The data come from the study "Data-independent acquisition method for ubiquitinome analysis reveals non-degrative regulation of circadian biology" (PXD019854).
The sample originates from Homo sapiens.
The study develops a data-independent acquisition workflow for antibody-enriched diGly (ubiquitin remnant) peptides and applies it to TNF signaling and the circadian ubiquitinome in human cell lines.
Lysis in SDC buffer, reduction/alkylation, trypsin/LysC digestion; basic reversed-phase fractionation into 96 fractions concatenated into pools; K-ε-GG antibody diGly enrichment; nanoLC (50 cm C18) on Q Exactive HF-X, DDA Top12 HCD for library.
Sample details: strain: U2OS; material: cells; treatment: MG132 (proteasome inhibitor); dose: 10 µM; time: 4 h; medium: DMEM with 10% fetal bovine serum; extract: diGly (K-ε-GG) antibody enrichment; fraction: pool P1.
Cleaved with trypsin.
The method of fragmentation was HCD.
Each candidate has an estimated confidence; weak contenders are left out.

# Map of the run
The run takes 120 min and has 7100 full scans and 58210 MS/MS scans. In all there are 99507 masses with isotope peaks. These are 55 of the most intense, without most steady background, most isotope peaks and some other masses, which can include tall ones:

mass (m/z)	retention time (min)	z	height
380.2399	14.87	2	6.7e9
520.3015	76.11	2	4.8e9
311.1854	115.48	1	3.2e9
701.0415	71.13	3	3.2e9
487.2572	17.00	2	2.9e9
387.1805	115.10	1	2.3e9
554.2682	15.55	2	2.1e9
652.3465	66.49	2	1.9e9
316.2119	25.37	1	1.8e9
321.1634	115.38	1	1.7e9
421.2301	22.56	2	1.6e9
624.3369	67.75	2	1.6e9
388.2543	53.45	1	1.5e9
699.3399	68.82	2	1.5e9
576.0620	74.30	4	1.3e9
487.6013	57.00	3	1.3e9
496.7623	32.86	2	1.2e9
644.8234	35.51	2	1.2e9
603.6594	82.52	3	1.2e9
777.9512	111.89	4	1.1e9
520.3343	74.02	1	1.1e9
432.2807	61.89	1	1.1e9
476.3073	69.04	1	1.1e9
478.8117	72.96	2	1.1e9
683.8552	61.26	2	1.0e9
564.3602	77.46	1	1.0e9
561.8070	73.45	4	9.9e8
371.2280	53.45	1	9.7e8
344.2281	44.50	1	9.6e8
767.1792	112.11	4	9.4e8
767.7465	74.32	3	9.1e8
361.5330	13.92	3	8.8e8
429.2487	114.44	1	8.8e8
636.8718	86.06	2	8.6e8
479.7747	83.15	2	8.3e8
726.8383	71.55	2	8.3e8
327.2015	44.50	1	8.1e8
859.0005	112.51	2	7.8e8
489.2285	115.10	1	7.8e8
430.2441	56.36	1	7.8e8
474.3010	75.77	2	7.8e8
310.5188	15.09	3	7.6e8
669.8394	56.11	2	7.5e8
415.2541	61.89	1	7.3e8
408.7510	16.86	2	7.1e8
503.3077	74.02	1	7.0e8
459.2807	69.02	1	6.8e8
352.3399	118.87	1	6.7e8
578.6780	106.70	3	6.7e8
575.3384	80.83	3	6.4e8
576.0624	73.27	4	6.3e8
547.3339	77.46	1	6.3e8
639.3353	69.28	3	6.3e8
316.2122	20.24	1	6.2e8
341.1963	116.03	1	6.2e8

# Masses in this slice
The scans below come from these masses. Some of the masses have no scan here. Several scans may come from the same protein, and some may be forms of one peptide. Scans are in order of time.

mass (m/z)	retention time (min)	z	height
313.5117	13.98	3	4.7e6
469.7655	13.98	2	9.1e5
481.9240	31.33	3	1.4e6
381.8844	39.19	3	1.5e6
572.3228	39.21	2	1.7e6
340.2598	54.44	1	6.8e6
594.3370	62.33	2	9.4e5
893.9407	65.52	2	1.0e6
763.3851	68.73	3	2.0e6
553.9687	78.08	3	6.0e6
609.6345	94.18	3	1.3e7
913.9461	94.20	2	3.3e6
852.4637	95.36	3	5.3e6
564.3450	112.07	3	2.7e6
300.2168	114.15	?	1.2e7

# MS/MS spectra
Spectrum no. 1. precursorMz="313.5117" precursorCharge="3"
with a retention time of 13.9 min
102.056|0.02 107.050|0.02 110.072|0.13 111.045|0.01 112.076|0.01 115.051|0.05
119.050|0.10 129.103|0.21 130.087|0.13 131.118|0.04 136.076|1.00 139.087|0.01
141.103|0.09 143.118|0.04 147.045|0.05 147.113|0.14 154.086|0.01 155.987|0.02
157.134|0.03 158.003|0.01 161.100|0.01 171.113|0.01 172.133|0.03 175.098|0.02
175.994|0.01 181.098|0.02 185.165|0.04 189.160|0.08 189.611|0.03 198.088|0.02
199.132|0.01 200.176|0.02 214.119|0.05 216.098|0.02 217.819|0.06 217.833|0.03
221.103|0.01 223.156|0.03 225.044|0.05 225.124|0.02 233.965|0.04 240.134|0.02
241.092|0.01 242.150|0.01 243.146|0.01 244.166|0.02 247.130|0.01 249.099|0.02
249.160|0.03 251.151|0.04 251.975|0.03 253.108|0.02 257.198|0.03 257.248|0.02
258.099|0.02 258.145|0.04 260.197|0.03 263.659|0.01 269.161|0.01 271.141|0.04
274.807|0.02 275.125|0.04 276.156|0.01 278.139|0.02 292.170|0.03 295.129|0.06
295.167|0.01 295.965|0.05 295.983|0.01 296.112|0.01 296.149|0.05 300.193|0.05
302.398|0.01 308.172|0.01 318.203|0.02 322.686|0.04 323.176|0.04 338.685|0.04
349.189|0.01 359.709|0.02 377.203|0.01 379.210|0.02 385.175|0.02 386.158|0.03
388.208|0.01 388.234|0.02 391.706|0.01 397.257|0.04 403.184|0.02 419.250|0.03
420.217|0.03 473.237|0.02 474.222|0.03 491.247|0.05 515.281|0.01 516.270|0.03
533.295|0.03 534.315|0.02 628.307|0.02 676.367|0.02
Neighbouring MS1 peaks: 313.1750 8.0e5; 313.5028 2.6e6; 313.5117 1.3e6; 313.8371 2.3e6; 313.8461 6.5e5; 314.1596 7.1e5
Assignment: YLQHHIK (fairly confident)
Fragment matches: immonium H at 110.072; y1-H2O at 129.103; y1-NH3 at 130.087; immonium Y at 136.076; y1 at 147.113; y3 2+ at 199.132; a2 at 249.160; y2 at 260.197; y5-NH3 2+ at 323.176; int(LQH) at 379.210; int(HHI) at 388.208; y6 2+ at 388.234; y3 at 397.257; int(QHH) at 403.184; int(LQHH) at 516.270; y4 at 534.315

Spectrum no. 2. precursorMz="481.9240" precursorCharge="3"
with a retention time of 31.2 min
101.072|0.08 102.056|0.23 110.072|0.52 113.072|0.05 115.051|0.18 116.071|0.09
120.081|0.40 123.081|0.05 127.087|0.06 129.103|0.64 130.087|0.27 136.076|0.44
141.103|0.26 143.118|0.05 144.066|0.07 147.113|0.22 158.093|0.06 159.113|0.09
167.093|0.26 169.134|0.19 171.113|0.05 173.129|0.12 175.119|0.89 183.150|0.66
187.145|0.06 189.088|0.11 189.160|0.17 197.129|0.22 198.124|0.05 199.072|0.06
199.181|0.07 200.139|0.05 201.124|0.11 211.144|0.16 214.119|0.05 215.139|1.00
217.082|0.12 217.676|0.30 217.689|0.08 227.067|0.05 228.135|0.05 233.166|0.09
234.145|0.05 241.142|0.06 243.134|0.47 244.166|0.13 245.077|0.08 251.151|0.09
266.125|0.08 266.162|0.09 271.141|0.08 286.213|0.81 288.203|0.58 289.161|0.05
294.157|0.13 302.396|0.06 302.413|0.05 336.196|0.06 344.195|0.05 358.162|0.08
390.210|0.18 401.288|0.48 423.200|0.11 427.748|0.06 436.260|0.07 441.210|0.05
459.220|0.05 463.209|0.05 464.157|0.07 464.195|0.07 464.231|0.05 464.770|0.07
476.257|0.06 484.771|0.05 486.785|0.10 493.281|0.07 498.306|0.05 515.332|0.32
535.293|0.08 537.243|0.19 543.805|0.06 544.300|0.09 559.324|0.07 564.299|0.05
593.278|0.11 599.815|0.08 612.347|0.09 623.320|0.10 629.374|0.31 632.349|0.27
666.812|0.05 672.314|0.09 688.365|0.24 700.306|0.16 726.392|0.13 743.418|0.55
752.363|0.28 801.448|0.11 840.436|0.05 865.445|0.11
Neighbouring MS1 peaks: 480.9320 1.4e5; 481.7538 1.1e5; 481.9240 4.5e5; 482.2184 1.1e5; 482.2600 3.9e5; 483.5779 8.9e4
Assignment: LEDTK(gg)NNNLLR (confident)
Fragment matches: immonium E at 102.056; y1-NH3 at 158.093; y1 at 175.119; a2 at 215.139; b2 at 243.134; y2 at 288.203; b3 at 358.162; y3 at 401.288; int(DTK(gg)-H2O) at 441.210; int(DTK(gg)) at 459.220; y7-NH3 2+ at 484.771; y7 2+ at 493.281; y4-NH3 at 498.306; y4 at 515.332; y8-NH3 2+ at 535.293; y8 2+ at 543.805; y5-NH3 at 612.347; y5 at 629.374; y6-NH3 at 726.392; y6 at 743.418

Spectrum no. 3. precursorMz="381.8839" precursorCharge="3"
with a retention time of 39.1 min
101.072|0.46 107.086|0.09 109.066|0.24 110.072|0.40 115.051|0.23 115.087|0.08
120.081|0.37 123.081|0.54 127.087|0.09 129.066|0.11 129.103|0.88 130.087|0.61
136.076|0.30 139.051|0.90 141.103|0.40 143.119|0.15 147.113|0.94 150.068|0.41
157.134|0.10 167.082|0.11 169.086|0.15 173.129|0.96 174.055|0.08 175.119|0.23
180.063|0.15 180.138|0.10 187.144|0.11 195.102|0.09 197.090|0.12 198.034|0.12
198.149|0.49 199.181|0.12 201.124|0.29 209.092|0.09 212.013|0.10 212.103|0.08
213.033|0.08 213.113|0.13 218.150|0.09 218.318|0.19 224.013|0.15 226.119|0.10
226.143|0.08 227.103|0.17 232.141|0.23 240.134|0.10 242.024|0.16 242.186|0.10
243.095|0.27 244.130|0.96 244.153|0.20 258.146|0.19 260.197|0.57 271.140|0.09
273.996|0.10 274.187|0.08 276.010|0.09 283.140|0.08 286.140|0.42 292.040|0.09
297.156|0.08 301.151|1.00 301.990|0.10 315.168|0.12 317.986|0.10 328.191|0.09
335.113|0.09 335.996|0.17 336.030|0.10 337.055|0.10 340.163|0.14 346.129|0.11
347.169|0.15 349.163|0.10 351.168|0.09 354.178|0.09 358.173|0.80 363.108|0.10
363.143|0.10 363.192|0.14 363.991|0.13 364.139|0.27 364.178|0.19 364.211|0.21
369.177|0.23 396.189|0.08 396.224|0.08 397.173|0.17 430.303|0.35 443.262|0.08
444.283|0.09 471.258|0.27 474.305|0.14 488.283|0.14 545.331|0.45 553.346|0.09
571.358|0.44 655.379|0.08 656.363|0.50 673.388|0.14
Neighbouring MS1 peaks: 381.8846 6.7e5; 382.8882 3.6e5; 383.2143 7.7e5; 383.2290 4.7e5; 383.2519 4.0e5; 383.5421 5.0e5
Assignment: K(gg)DIQDGLLK (confident)
Fragment matches: immonium Q at 101.072; y1-H2O at 129.103; y1-NH3 at 130.087; y1 at 147.113; y3 2+ at 187.144; y2-H2O at 242.186; y2 at 260.197; int(DGL) at 286.140; y6-H2O 2+ at 328.191; b2-H2O at 340.163; b5-NH3 2+ at 349.163; b2 at 358.173; y4 at 430.303; a3 at 443.262; b3 at 471.258; y5 at 545.331; y6-H2O at 655.379; y6-NH3 at 656.363; y6 at 673.388

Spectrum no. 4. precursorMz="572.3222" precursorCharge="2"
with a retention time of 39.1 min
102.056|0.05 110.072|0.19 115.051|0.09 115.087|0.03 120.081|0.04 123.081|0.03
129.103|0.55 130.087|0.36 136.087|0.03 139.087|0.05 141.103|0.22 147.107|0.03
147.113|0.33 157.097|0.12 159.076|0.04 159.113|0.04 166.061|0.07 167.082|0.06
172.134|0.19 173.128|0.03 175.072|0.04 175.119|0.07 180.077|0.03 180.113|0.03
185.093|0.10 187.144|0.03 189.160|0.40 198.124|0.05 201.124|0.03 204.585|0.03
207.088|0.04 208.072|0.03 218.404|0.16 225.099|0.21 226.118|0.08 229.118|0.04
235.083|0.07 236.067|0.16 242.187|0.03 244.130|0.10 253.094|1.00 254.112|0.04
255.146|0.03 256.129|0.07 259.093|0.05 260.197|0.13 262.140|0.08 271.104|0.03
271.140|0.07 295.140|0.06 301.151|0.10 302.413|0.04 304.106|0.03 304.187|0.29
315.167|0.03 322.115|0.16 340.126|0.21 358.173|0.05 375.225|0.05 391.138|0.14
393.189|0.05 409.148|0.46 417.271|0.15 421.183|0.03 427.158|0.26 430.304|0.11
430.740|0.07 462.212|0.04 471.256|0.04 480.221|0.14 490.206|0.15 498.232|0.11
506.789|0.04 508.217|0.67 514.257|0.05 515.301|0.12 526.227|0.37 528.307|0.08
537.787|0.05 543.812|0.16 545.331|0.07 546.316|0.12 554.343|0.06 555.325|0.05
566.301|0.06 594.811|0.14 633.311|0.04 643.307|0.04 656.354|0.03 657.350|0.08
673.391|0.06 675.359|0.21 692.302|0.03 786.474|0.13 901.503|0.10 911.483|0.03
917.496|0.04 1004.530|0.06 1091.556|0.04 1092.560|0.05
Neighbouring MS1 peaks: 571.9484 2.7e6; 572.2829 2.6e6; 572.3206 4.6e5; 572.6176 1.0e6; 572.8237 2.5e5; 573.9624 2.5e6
Same neutral mass as scan 3, at another charge and at about the same time. Recurring here: that scan's b2, b3, y1, y2, y4, y5 and y6.
Assignment: K(gg)DIQDGLLK (fairly confident)
Fragment matches: y1-H2O at 129.103; y1-NH3 at 130.087; y1 at 147.113; y2-H2O at 242.187; y2 at 260.197; b2 at 358.173; y4 at 430.304; b3 at 471.256; y5-NH3 at 528.307; y5 at 545.331; y6 at 673.391; y7 at 786.474; y8 at 901.503

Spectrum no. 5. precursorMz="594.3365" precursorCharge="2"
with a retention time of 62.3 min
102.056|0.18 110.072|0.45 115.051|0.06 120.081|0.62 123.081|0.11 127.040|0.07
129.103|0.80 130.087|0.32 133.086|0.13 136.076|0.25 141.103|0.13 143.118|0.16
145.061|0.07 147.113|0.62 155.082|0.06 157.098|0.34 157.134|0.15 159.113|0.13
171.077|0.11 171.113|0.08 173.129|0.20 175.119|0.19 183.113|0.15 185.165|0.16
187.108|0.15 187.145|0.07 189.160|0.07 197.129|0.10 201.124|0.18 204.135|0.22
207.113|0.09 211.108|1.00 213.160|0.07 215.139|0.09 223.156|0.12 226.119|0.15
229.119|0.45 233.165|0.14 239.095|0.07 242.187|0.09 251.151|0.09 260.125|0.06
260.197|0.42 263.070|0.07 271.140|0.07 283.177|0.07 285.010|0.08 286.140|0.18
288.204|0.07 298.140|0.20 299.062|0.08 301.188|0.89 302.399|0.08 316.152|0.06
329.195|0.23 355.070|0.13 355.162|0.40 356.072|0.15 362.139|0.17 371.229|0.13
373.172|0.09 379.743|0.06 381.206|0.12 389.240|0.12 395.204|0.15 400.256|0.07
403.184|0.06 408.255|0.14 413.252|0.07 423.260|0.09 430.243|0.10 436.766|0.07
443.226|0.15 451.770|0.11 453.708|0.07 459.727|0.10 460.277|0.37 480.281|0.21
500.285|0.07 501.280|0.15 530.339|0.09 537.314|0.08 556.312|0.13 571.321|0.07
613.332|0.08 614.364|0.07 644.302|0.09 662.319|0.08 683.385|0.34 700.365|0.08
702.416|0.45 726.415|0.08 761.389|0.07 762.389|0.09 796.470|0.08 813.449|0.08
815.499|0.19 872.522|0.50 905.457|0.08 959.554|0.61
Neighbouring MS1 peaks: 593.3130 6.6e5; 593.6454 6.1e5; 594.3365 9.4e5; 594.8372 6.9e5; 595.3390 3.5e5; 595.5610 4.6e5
Assignment: (ac)-SVSGLK(gg)AELK (confident)
Fragment matches: a1 at 102.056; y1-H2O at 129.103; y1-NH3 at 130.087; y1 at 147.113; a2 at 201.124; b2-H2O at 211.108; b2 at 229.119; y2-H2O at 242.187; y2 at 260.197; b3-H2O at 298.140; b3 at 316.152; b4-H2O at 355.162; y3-H2O at 371.229; b4 at 373.172; y3 at 389.240; y6 2+ at 408.255; int(GLK(gg)) at 413.252; y7 2+ at 436.766; int(K(gg)AE) at 443.226; y4 at 460.277; y8 2+ at 480.281; int(SGLK(gg)) at 500.285; int(LK(gg)AE) at 556.312; y5 at 702.416; y6 at 815.499; y7 at 872.522; y8 at 959.554

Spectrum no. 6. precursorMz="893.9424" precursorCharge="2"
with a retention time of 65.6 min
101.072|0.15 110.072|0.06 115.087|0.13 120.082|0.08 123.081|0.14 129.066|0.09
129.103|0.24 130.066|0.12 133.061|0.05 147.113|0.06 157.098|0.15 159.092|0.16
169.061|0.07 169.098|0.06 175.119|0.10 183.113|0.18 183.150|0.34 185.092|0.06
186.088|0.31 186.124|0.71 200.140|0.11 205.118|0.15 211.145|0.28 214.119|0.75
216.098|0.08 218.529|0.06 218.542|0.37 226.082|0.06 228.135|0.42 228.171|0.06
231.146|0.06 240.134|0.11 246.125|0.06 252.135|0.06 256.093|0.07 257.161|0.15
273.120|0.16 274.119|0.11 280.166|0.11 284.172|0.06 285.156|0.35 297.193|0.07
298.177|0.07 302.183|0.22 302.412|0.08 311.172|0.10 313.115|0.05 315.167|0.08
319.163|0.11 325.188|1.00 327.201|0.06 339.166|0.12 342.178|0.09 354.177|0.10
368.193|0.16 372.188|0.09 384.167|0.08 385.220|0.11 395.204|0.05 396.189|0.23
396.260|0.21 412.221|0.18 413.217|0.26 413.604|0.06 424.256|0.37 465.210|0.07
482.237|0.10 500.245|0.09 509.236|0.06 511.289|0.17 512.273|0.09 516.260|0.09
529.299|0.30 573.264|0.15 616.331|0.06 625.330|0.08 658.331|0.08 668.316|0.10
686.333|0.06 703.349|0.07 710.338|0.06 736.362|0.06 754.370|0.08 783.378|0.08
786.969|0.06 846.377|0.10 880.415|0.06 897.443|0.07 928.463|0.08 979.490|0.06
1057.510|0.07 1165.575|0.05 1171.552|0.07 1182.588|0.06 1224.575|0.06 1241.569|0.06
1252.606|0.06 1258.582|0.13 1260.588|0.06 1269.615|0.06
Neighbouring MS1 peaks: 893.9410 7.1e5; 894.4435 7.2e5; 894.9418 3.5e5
Assignment: AGVGQSWK(gg)ENSPLNVS (confident)
Fragment matches: a2 at 101.072; b2 at 129.066; immonium W at 159.092; a3 at 200.140; y2 at 205.118; int(GVG) at 214.119; b3 at 228.135; a4 at 257.161; int(GQS) at 273.120; int(SPL-H2O) at 280.166; b4 at 285.156; int(SPL) at 298.177; y3 at 319.163; int(PLN) at 325.188; int(LNV) at 327.201; int(GVGQ) at 342.178; int(VGQS) at 372.188; a5 at 385.220; b5-H2O at 395.204; b5-NH3 at 396.189; int(NSPL) at 412.221; b5 at 413.217; int(PLNV) at 424.256; b6-H2O at 482.237; b6 at 500.245; y5-H2O at 511.289; y5-NH3 at 512.273; int(SWK(gg)) at 516.260; y5 at 529.299; int(K(gg)ENS) at 573.264; y6 at 616.331; a7 at 658.331; b7-H2O at 668.316; b7 at 686.333; b14-NH3 2+ at 783.378; b8 at 928.463; b9 at 1057.510; b10 at 1171.552; b11-NH3 at 1241.569; b11 at 1258.582; y10-H2O at 1269.615

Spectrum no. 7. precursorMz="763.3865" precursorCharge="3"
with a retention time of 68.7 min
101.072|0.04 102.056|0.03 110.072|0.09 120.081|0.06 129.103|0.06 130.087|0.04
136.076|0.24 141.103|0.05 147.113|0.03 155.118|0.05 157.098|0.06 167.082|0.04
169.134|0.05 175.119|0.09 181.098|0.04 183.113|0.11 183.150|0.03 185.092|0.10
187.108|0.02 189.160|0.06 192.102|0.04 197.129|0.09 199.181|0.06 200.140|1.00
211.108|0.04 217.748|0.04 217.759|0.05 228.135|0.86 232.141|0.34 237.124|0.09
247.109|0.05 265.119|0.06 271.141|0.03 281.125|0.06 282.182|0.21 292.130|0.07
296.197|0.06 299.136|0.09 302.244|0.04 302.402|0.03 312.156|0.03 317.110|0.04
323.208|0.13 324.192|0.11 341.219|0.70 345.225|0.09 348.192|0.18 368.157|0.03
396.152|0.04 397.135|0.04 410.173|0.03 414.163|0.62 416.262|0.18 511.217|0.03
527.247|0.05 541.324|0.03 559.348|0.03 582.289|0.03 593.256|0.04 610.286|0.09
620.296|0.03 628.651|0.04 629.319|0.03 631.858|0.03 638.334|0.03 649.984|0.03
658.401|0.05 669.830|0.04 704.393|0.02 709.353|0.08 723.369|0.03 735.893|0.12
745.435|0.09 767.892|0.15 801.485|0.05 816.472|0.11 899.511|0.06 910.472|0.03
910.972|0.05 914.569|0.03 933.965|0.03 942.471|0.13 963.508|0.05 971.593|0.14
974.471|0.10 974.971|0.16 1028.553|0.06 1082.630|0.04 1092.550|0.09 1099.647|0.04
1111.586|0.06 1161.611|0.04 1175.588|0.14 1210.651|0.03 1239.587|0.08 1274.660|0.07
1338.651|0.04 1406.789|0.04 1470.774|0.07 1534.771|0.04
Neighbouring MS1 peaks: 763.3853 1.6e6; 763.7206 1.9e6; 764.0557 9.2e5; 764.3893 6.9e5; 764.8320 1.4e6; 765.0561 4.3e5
Assignment: NLLPSNDPVVM(ox)EM(ox)ASK(gg)AIGR (confident)
Fragment matches: immonium E at 102.056; int(PS-CO) at 157.098; int(PS-H2O) at 167.082; int(PV-CO) at 169.134; y1 at 175.119; int(PS) at 185.092; int(PV) at 197.129; a2 at 200.140; b2-NH3 at 211.108; b2 at 228.135; y2 at 232.141; int(PSN-H2O) at 281.125; int(PVV) at 296.197; int(PSN) at 299.136; int(DPV) at 312.156; int(SND) at 317.110; b3-H2O at 323.208; b3-NH3 at 324.192; b3 at 341.219; y3 at 345.225; int(PSND) at 414.163; y4 at 416.262; int(PSNDP) at 511.217; int(PSNDPV) at 610.286; y10 2+ at 620.296; y17 3+ at 649.984; y5 at 658.401; y11 2+ at 669.830; y13-CH4SO 2+ at 735.893; y6 at 745.435; y13 2+ at 767.892; y7 at 816.472; y8-CH4SO at 899.511; y17-CH4SO 2+ at 942.471; y8 at 963.508; y17 2+ at 974.471; y17 2+ isotope at 974.971; y9-CH4SO at 1028.553; y9 at 1092.550; y10-CH4SO at 1175.588; y10 at 1239.587; y11-CH4SO at 1274.660; y11 at 1338.651; y13-CH4SO at 1470.774; y13 at 1534.771

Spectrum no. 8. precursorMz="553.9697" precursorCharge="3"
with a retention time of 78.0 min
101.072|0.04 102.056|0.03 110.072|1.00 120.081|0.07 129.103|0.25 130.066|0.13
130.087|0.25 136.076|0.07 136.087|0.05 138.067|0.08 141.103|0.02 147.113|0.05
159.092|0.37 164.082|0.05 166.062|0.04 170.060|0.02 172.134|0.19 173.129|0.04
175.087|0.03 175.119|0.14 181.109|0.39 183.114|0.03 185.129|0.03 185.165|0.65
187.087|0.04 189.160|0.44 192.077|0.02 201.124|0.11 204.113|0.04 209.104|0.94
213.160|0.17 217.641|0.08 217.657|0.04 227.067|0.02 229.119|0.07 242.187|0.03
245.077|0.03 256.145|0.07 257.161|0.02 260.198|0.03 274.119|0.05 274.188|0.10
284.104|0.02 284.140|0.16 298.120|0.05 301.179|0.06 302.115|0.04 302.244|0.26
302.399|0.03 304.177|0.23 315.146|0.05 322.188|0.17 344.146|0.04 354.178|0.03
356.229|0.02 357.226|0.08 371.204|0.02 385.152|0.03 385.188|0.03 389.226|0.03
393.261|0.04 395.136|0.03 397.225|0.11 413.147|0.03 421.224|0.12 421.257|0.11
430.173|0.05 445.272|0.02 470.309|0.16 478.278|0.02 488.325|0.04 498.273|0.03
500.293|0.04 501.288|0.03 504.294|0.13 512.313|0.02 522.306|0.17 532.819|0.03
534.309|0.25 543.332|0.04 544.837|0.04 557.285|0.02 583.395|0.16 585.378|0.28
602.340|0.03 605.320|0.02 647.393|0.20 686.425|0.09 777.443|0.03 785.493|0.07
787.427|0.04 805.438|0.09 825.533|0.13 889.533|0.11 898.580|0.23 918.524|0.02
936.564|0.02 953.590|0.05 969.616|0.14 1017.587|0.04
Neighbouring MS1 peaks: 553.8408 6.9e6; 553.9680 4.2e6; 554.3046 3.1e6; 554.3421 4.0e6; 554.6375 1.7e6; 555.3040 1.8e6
Assignment: IVEDWQK(gg)ILM(ox)VR (confident)
Fragment matches: immonium Q at 101.072; immonium E at 102.056; immonium W at 159.092; y1 at 175.119; a2 at 185.165; b2 at 213.160; y2-NH3 at 257.161; y2 at 274.188; int(VED) at 344.146; y3-CH4SO at 357.226; y3 at 421.224; int(DWQ) at 430.173; y6 2+ at 445.272; y4-CH4SO at 470.309; y4 at 534.309; int(WQK(gg)) at 557.285; y5-CH4SO at 583.395; y8 2+ at 602.340; y5 at 647.393; y6-CH4SO at 825.533; y6 at 889.533; y7-CH4SO at 953.590; y7 at 1017.587

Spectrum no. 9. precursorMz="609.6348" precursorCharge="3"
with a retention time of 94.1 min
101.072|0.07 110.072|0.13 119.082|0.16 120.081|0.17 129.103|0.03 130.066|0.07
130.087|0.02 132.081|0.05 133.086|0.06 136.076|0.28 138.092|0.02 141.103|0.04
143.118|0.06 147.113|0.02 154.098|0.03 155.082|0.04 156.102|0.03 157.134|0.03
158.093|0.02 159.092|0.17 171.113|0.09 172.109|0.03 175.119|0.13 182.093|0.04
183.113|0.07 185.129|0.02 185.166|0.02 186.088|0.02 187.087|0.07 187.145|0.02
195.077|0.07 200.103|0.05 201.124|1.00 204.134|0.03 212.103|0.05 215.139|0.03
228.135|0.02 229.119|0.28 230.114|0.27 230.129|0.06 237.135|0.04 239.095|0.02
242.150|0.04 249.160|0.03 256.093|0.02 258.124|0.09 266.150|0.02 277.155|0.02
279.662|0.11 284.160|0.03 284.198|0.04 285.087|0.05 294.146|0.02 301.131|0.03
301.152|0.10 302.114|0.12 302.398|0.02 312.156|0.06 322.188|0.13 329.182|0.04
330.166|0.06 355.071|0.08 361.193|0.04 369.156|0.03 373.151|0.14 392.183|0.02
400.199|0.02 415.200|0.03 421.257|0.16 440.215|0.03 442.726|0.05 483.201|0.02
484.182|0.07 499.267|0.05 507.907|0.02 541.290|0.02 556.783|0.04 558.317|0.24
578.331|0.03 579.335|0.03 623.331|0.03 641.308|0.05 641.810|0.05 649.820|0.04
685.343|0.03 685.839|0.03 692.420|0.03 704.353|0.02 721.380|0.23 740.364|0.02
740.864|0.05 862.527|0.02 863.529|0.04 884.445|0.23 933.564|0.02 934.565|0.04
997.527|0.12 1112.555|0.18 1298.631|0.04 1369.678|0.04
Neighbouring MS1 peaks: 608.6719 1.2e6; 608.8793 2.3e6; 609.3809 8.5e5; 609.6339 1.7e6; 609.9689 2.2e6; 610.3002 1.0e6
Assignment: DLTQAWDLYYHVFR (confident)
Fragment matches: immonium Q at 101.072; immonium H at 110.072; immonium F at 120.081; immonium Y at 136.076; y1-NH3 at 158.093; immonium W at 159.092; int(QA-CO) at 172.109; y1 at 175.119; int(LT-CO) at 187.145; int(QA) at 200.103; a2 at 201.124; int(TQ-H2O) at 212.103; int(LT) at 215.139; b2 at 229.119; int(TQ) at 230.114; int(AW-CO) at 230.129; int(HV) at 237.135; int(LY-CO) at 249.160; int(AW) at 258.124; int(LY) at 277.155; y4 2+ at 279.662; int(YH) at 301.131; int(TQA) at 301.152; int(WD) at 302.114; b3-H2O at 312.156; y2 at 322.188; b3 at 330.166; y5 2+ at 361.193; int(AWD) at 373.151; int(DLY) at 392.183; int(YHV) at 400.199; int(WDL) at 415.200; y3 at 421.257; b4-H2O at 440.215; y6 2+ at 442.726; y7 2+ at 499.267; y4-NH3 at 541.290; y8 2+ at 556.783; y4 at 558.317; y9-NH3 2+ at 641.308; y9-NH3 2+ isotope at 641.810; y9 2+ at 649.820; y10 2+ at 685.343; y10 2+ isotope at 685.839; y5-NH3 at 704.353; y5 at 721.380; y11-H2O 2+ at 740.364; y6 at 884.445; y7 at 997.527; y8 at 1112.555; y9 at 1298.631; y10 at 1369.678

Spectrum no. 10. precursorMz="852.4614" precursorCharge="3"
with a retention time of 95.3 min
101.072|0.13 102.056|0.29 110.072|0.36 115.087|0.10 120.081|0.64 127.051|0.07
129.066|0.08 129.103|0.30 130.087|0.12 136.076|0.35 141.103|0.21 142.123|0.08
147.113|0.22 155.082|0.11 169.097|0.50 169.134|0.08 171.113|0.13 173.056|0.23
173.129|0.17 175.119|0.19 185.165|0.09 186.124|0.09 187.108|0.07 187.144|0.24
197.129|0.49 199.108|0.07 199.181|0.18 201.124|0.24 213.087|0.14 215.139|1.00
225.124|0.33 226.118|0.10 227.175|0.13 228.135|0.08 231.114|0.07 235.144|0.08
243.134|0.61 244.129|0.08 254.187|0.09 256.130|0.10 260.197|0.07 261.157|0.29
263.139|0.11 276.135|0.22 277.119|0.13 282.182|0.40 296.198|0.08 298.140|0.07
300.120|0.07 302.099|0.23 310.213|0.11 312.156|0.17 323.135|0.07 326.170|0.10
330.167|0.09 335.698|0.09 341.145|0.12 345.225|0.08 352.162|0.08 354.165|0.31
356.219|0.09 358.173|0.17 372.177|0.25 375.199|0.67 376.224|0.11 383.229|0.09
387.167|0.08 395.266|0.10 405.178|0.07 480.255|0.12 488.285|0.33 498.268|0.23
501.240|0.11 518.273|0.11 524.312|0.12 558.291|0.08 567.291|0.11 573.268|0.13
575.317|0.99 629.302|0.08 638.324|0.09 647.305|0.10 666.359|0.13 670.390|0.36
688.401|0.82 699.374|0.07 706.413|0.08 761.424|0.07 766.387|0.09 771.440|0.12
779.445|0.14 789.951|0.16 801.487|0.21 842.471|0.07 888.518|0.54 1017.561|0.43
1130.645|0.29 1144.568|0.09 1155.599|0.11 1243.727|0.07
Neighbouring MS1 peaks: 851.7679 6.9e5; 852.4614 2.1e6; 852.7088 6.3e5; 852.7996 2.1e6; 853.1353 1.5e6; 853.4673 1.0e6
Assignment: ELEFQK(gg)GPTPAILESLISINNK (confident)
Fragment matches: immonium Q at 101.072; a1 at 102.056; immonium F at 120.081; y1-H2O at 129.103; y1-NH3 at 130.087; int(PA-CO) at 141.103; y1 at 147.113; int(GP) at 155.082; int(PA) at 169.097; int(PT-CO) at 171.113; int(SL-CO) at 173.129; int(PT) at 199.108; int(IL-CO) at 199.181; int(SL) at 201.124; a2 at 215.139; b2-H2O at 225.124; int(IL) at 227.175; int(IN) at 228.135; b2 at 243.134; y2-NH3 at 244.129; int(GPT) at 256.130; y2 at 261.157; int(FQ) at 276.135; int(EF) at 277.119; int(PAI) at 282.182; int(LES-H2O) at 312.156; int(LES) at 330.167; y6-H2O 2+ at 335.698; b3-H2O at 354.165; int(ILE) at 356.219; y3-NH3 at 358.173; b3 at 372.177; y3 at 375.199; int(TPAI) at 383.229; int(EFQ-H2O) at 387.167; int(PAIL) at 395.266; int(EFQ) at 405.178; y4 at 488.285; int(K(gg)GPT) at 498.268; b4-H2O at 501.240; int(FQK(gg)) at 518.273; int(PAILE) at 524.312; y5-NH3 at 558.291; y5 at 575.317; b5 at 647.305; y6-H2O at 670.390; y6 at 688.401; y13 2+ at 706.413; y7 at 801.487; y8 at 888.518; y9 at 1017.561; y10 at 1130.645; b9 at 1144.568; y11 at 1243.727

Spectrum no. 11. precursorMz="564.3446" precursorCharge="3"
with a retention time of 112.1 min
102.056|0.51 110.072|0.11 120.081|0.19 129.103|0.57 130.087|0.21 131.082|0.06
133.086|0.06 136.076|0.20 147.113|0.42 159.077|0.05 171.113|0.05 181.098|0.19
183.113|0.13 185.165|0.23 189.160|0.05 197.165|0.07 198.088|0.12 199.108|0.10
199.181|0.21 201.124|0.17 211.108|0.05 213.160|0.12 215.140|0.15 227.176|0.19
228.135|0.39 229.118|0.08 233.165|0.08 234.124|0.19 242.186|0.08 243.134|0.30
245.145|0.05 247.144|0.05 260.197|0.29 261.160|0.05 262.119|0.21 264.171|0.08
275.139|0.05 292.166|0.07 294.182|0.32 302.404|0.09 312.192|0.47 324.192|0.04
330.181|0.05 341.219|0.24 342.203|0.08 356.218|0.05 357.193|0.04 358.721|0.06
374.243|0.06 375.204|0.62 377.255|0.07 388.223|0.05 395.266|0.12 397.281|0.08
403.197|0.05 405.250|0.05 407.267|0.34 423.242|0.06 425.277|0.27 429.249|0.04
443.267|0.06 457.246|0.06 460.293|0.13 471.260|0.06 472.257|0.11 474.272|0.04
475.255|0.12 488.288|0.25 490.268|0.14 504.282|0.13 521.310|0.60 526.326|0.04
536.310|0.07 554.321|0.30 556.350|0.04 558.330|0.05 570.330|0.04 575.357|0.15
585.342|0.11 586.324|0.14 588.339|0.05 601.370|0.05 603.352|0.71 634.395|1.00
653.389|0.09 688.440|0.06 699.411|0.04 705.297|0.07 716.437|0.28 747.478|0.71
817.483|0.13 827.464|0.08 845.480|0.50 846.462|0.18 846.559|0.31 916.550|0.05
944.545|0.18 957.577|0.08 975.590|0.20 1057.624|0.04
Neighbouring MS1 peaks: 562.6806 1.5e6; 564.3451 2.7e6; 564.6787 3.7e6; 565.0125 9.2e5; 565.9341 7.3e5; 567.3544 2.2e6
Assignment: KYPTLLEVLLNFLK (confident)
Fragment matches: immonium E at 102.056; immonium F at 120.081; y1-H2O at 129.103; y1-NH3 at 130.087; immonium Y at 136.076; y1 at 147.113; int(PT-CO) at 171.113; int(PT-H2O) at 181.098; int(VL-CO) at 185.165; int(PT) at 199.108; int(LL-CO) at 199.181; int(EV-CO) at 201.124; int(EV-H2O) at 211.108; int(VL) at 213.160; int(TL) at 215.140; int(LL) at 227.176; int(LN) at 228.135; int(EV) at 229.118; int(NF-CO) at 234.124; y2-H2O at 242.186; int(LE) at 243.134; y2 at 260.197; y4 2+ at 261.160; int(NF) at 262.119; a2 at 264.171; b2-NH3 at 275.139; b2 at 292.166; int(PTL-H2O) at 294.182; int(PTL) at 312.192; int(LEV-H2O) at 324.192; int(LLN) at 341.219; int(LEV) at 342.203; int(LLE) at 356.218; b6 2+ at 358.721; y6 2+ at 374.243; int(LNF) at 375.204; y3 at 407.267; b7 2+ at 423.242; int(PTLL) at 425.277; b4-H2O at 472.257; int(YPTL) at 475.255; int(LLNF) at 488.288; b4 at 490.268; y4-NH3 at 504.282; y4 at 521.310; int(PTLLE) at 554.321; a5 at 575.357; b5-H2O at 585.342; b5-NH3 at 586.324; b5 at 603.352; y5 at 634.395; int(PTLLEV) at 653.389; a6 at 688.440; b6-NH3 at 699.411; b6 at 716.437; y6 at 747.478; a7 at 817.483; b7-H2O at 827.464; b7 at 845.480; a8 at 916.550; b8 at 944.545; y8-H2O at 957.577; y8 at 975.590; b9 at 1057.624

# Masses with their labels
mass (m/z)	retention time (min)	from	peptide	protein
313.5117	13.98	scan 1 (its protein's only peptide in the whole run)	YLQHHIK	ZFP91 (rests on one peptide)
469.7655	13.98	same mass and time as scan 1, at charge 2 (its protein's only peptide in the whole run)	YLQHHIK	ZFP91 (rests on one peptide)
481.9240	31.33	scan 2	LEDTK(gg)NNNLLR	UBE2Q2
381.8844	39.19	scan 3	K(gg)DIQDGLLK	MTOR
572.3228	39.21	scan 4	K(gg)DIQDGLLK	MTOR
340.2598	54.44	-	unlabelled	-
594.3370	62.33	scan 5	(ac)-SVSGLK(gg)AELK	UBE2Q2
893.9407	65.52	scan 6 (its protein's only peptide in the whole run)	AGVGQSWK(gg)ENSPLNVS	F3 (rests on one peptide)
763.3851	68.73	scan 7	NLLPSNDPVVM(ox)EM(ox)ASK(gg)AIGR	MTOR
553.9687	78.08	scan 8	IVEDWQK(gg)ILM(ox)VR	MTOR
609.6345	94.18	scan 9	DLTQAWDLYYHVFR	MTOR
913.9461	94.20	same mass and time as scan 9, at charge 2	DLTQAWDLYYHVFR	MTOR
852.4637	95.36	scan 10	ELEFQK(gg)GPTPAILESLISINNK	MTOR
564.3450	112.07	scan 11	KYPTLLEVLLNFLK	MTOR
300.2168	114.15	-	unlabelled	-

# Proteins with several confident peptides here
- Scans 2 and 5: 2 peptides of Ubiquitin-conjugating enzyme E2 Q2 (UBE2Q2, Q8WVN8). These scans cover residues 2-11 and 86-96 of its 375 residues.
- Scans 3, 4, 7, 8, 9, 10 and 11: 6 peptides of Serine/threonine-protein kinase mTOR (MTOR, P42345). These scans cover residues 113-132, 533-541, 860-873, 1401-1422, 1629-1640 and 2096-2109 of its 2549 residues.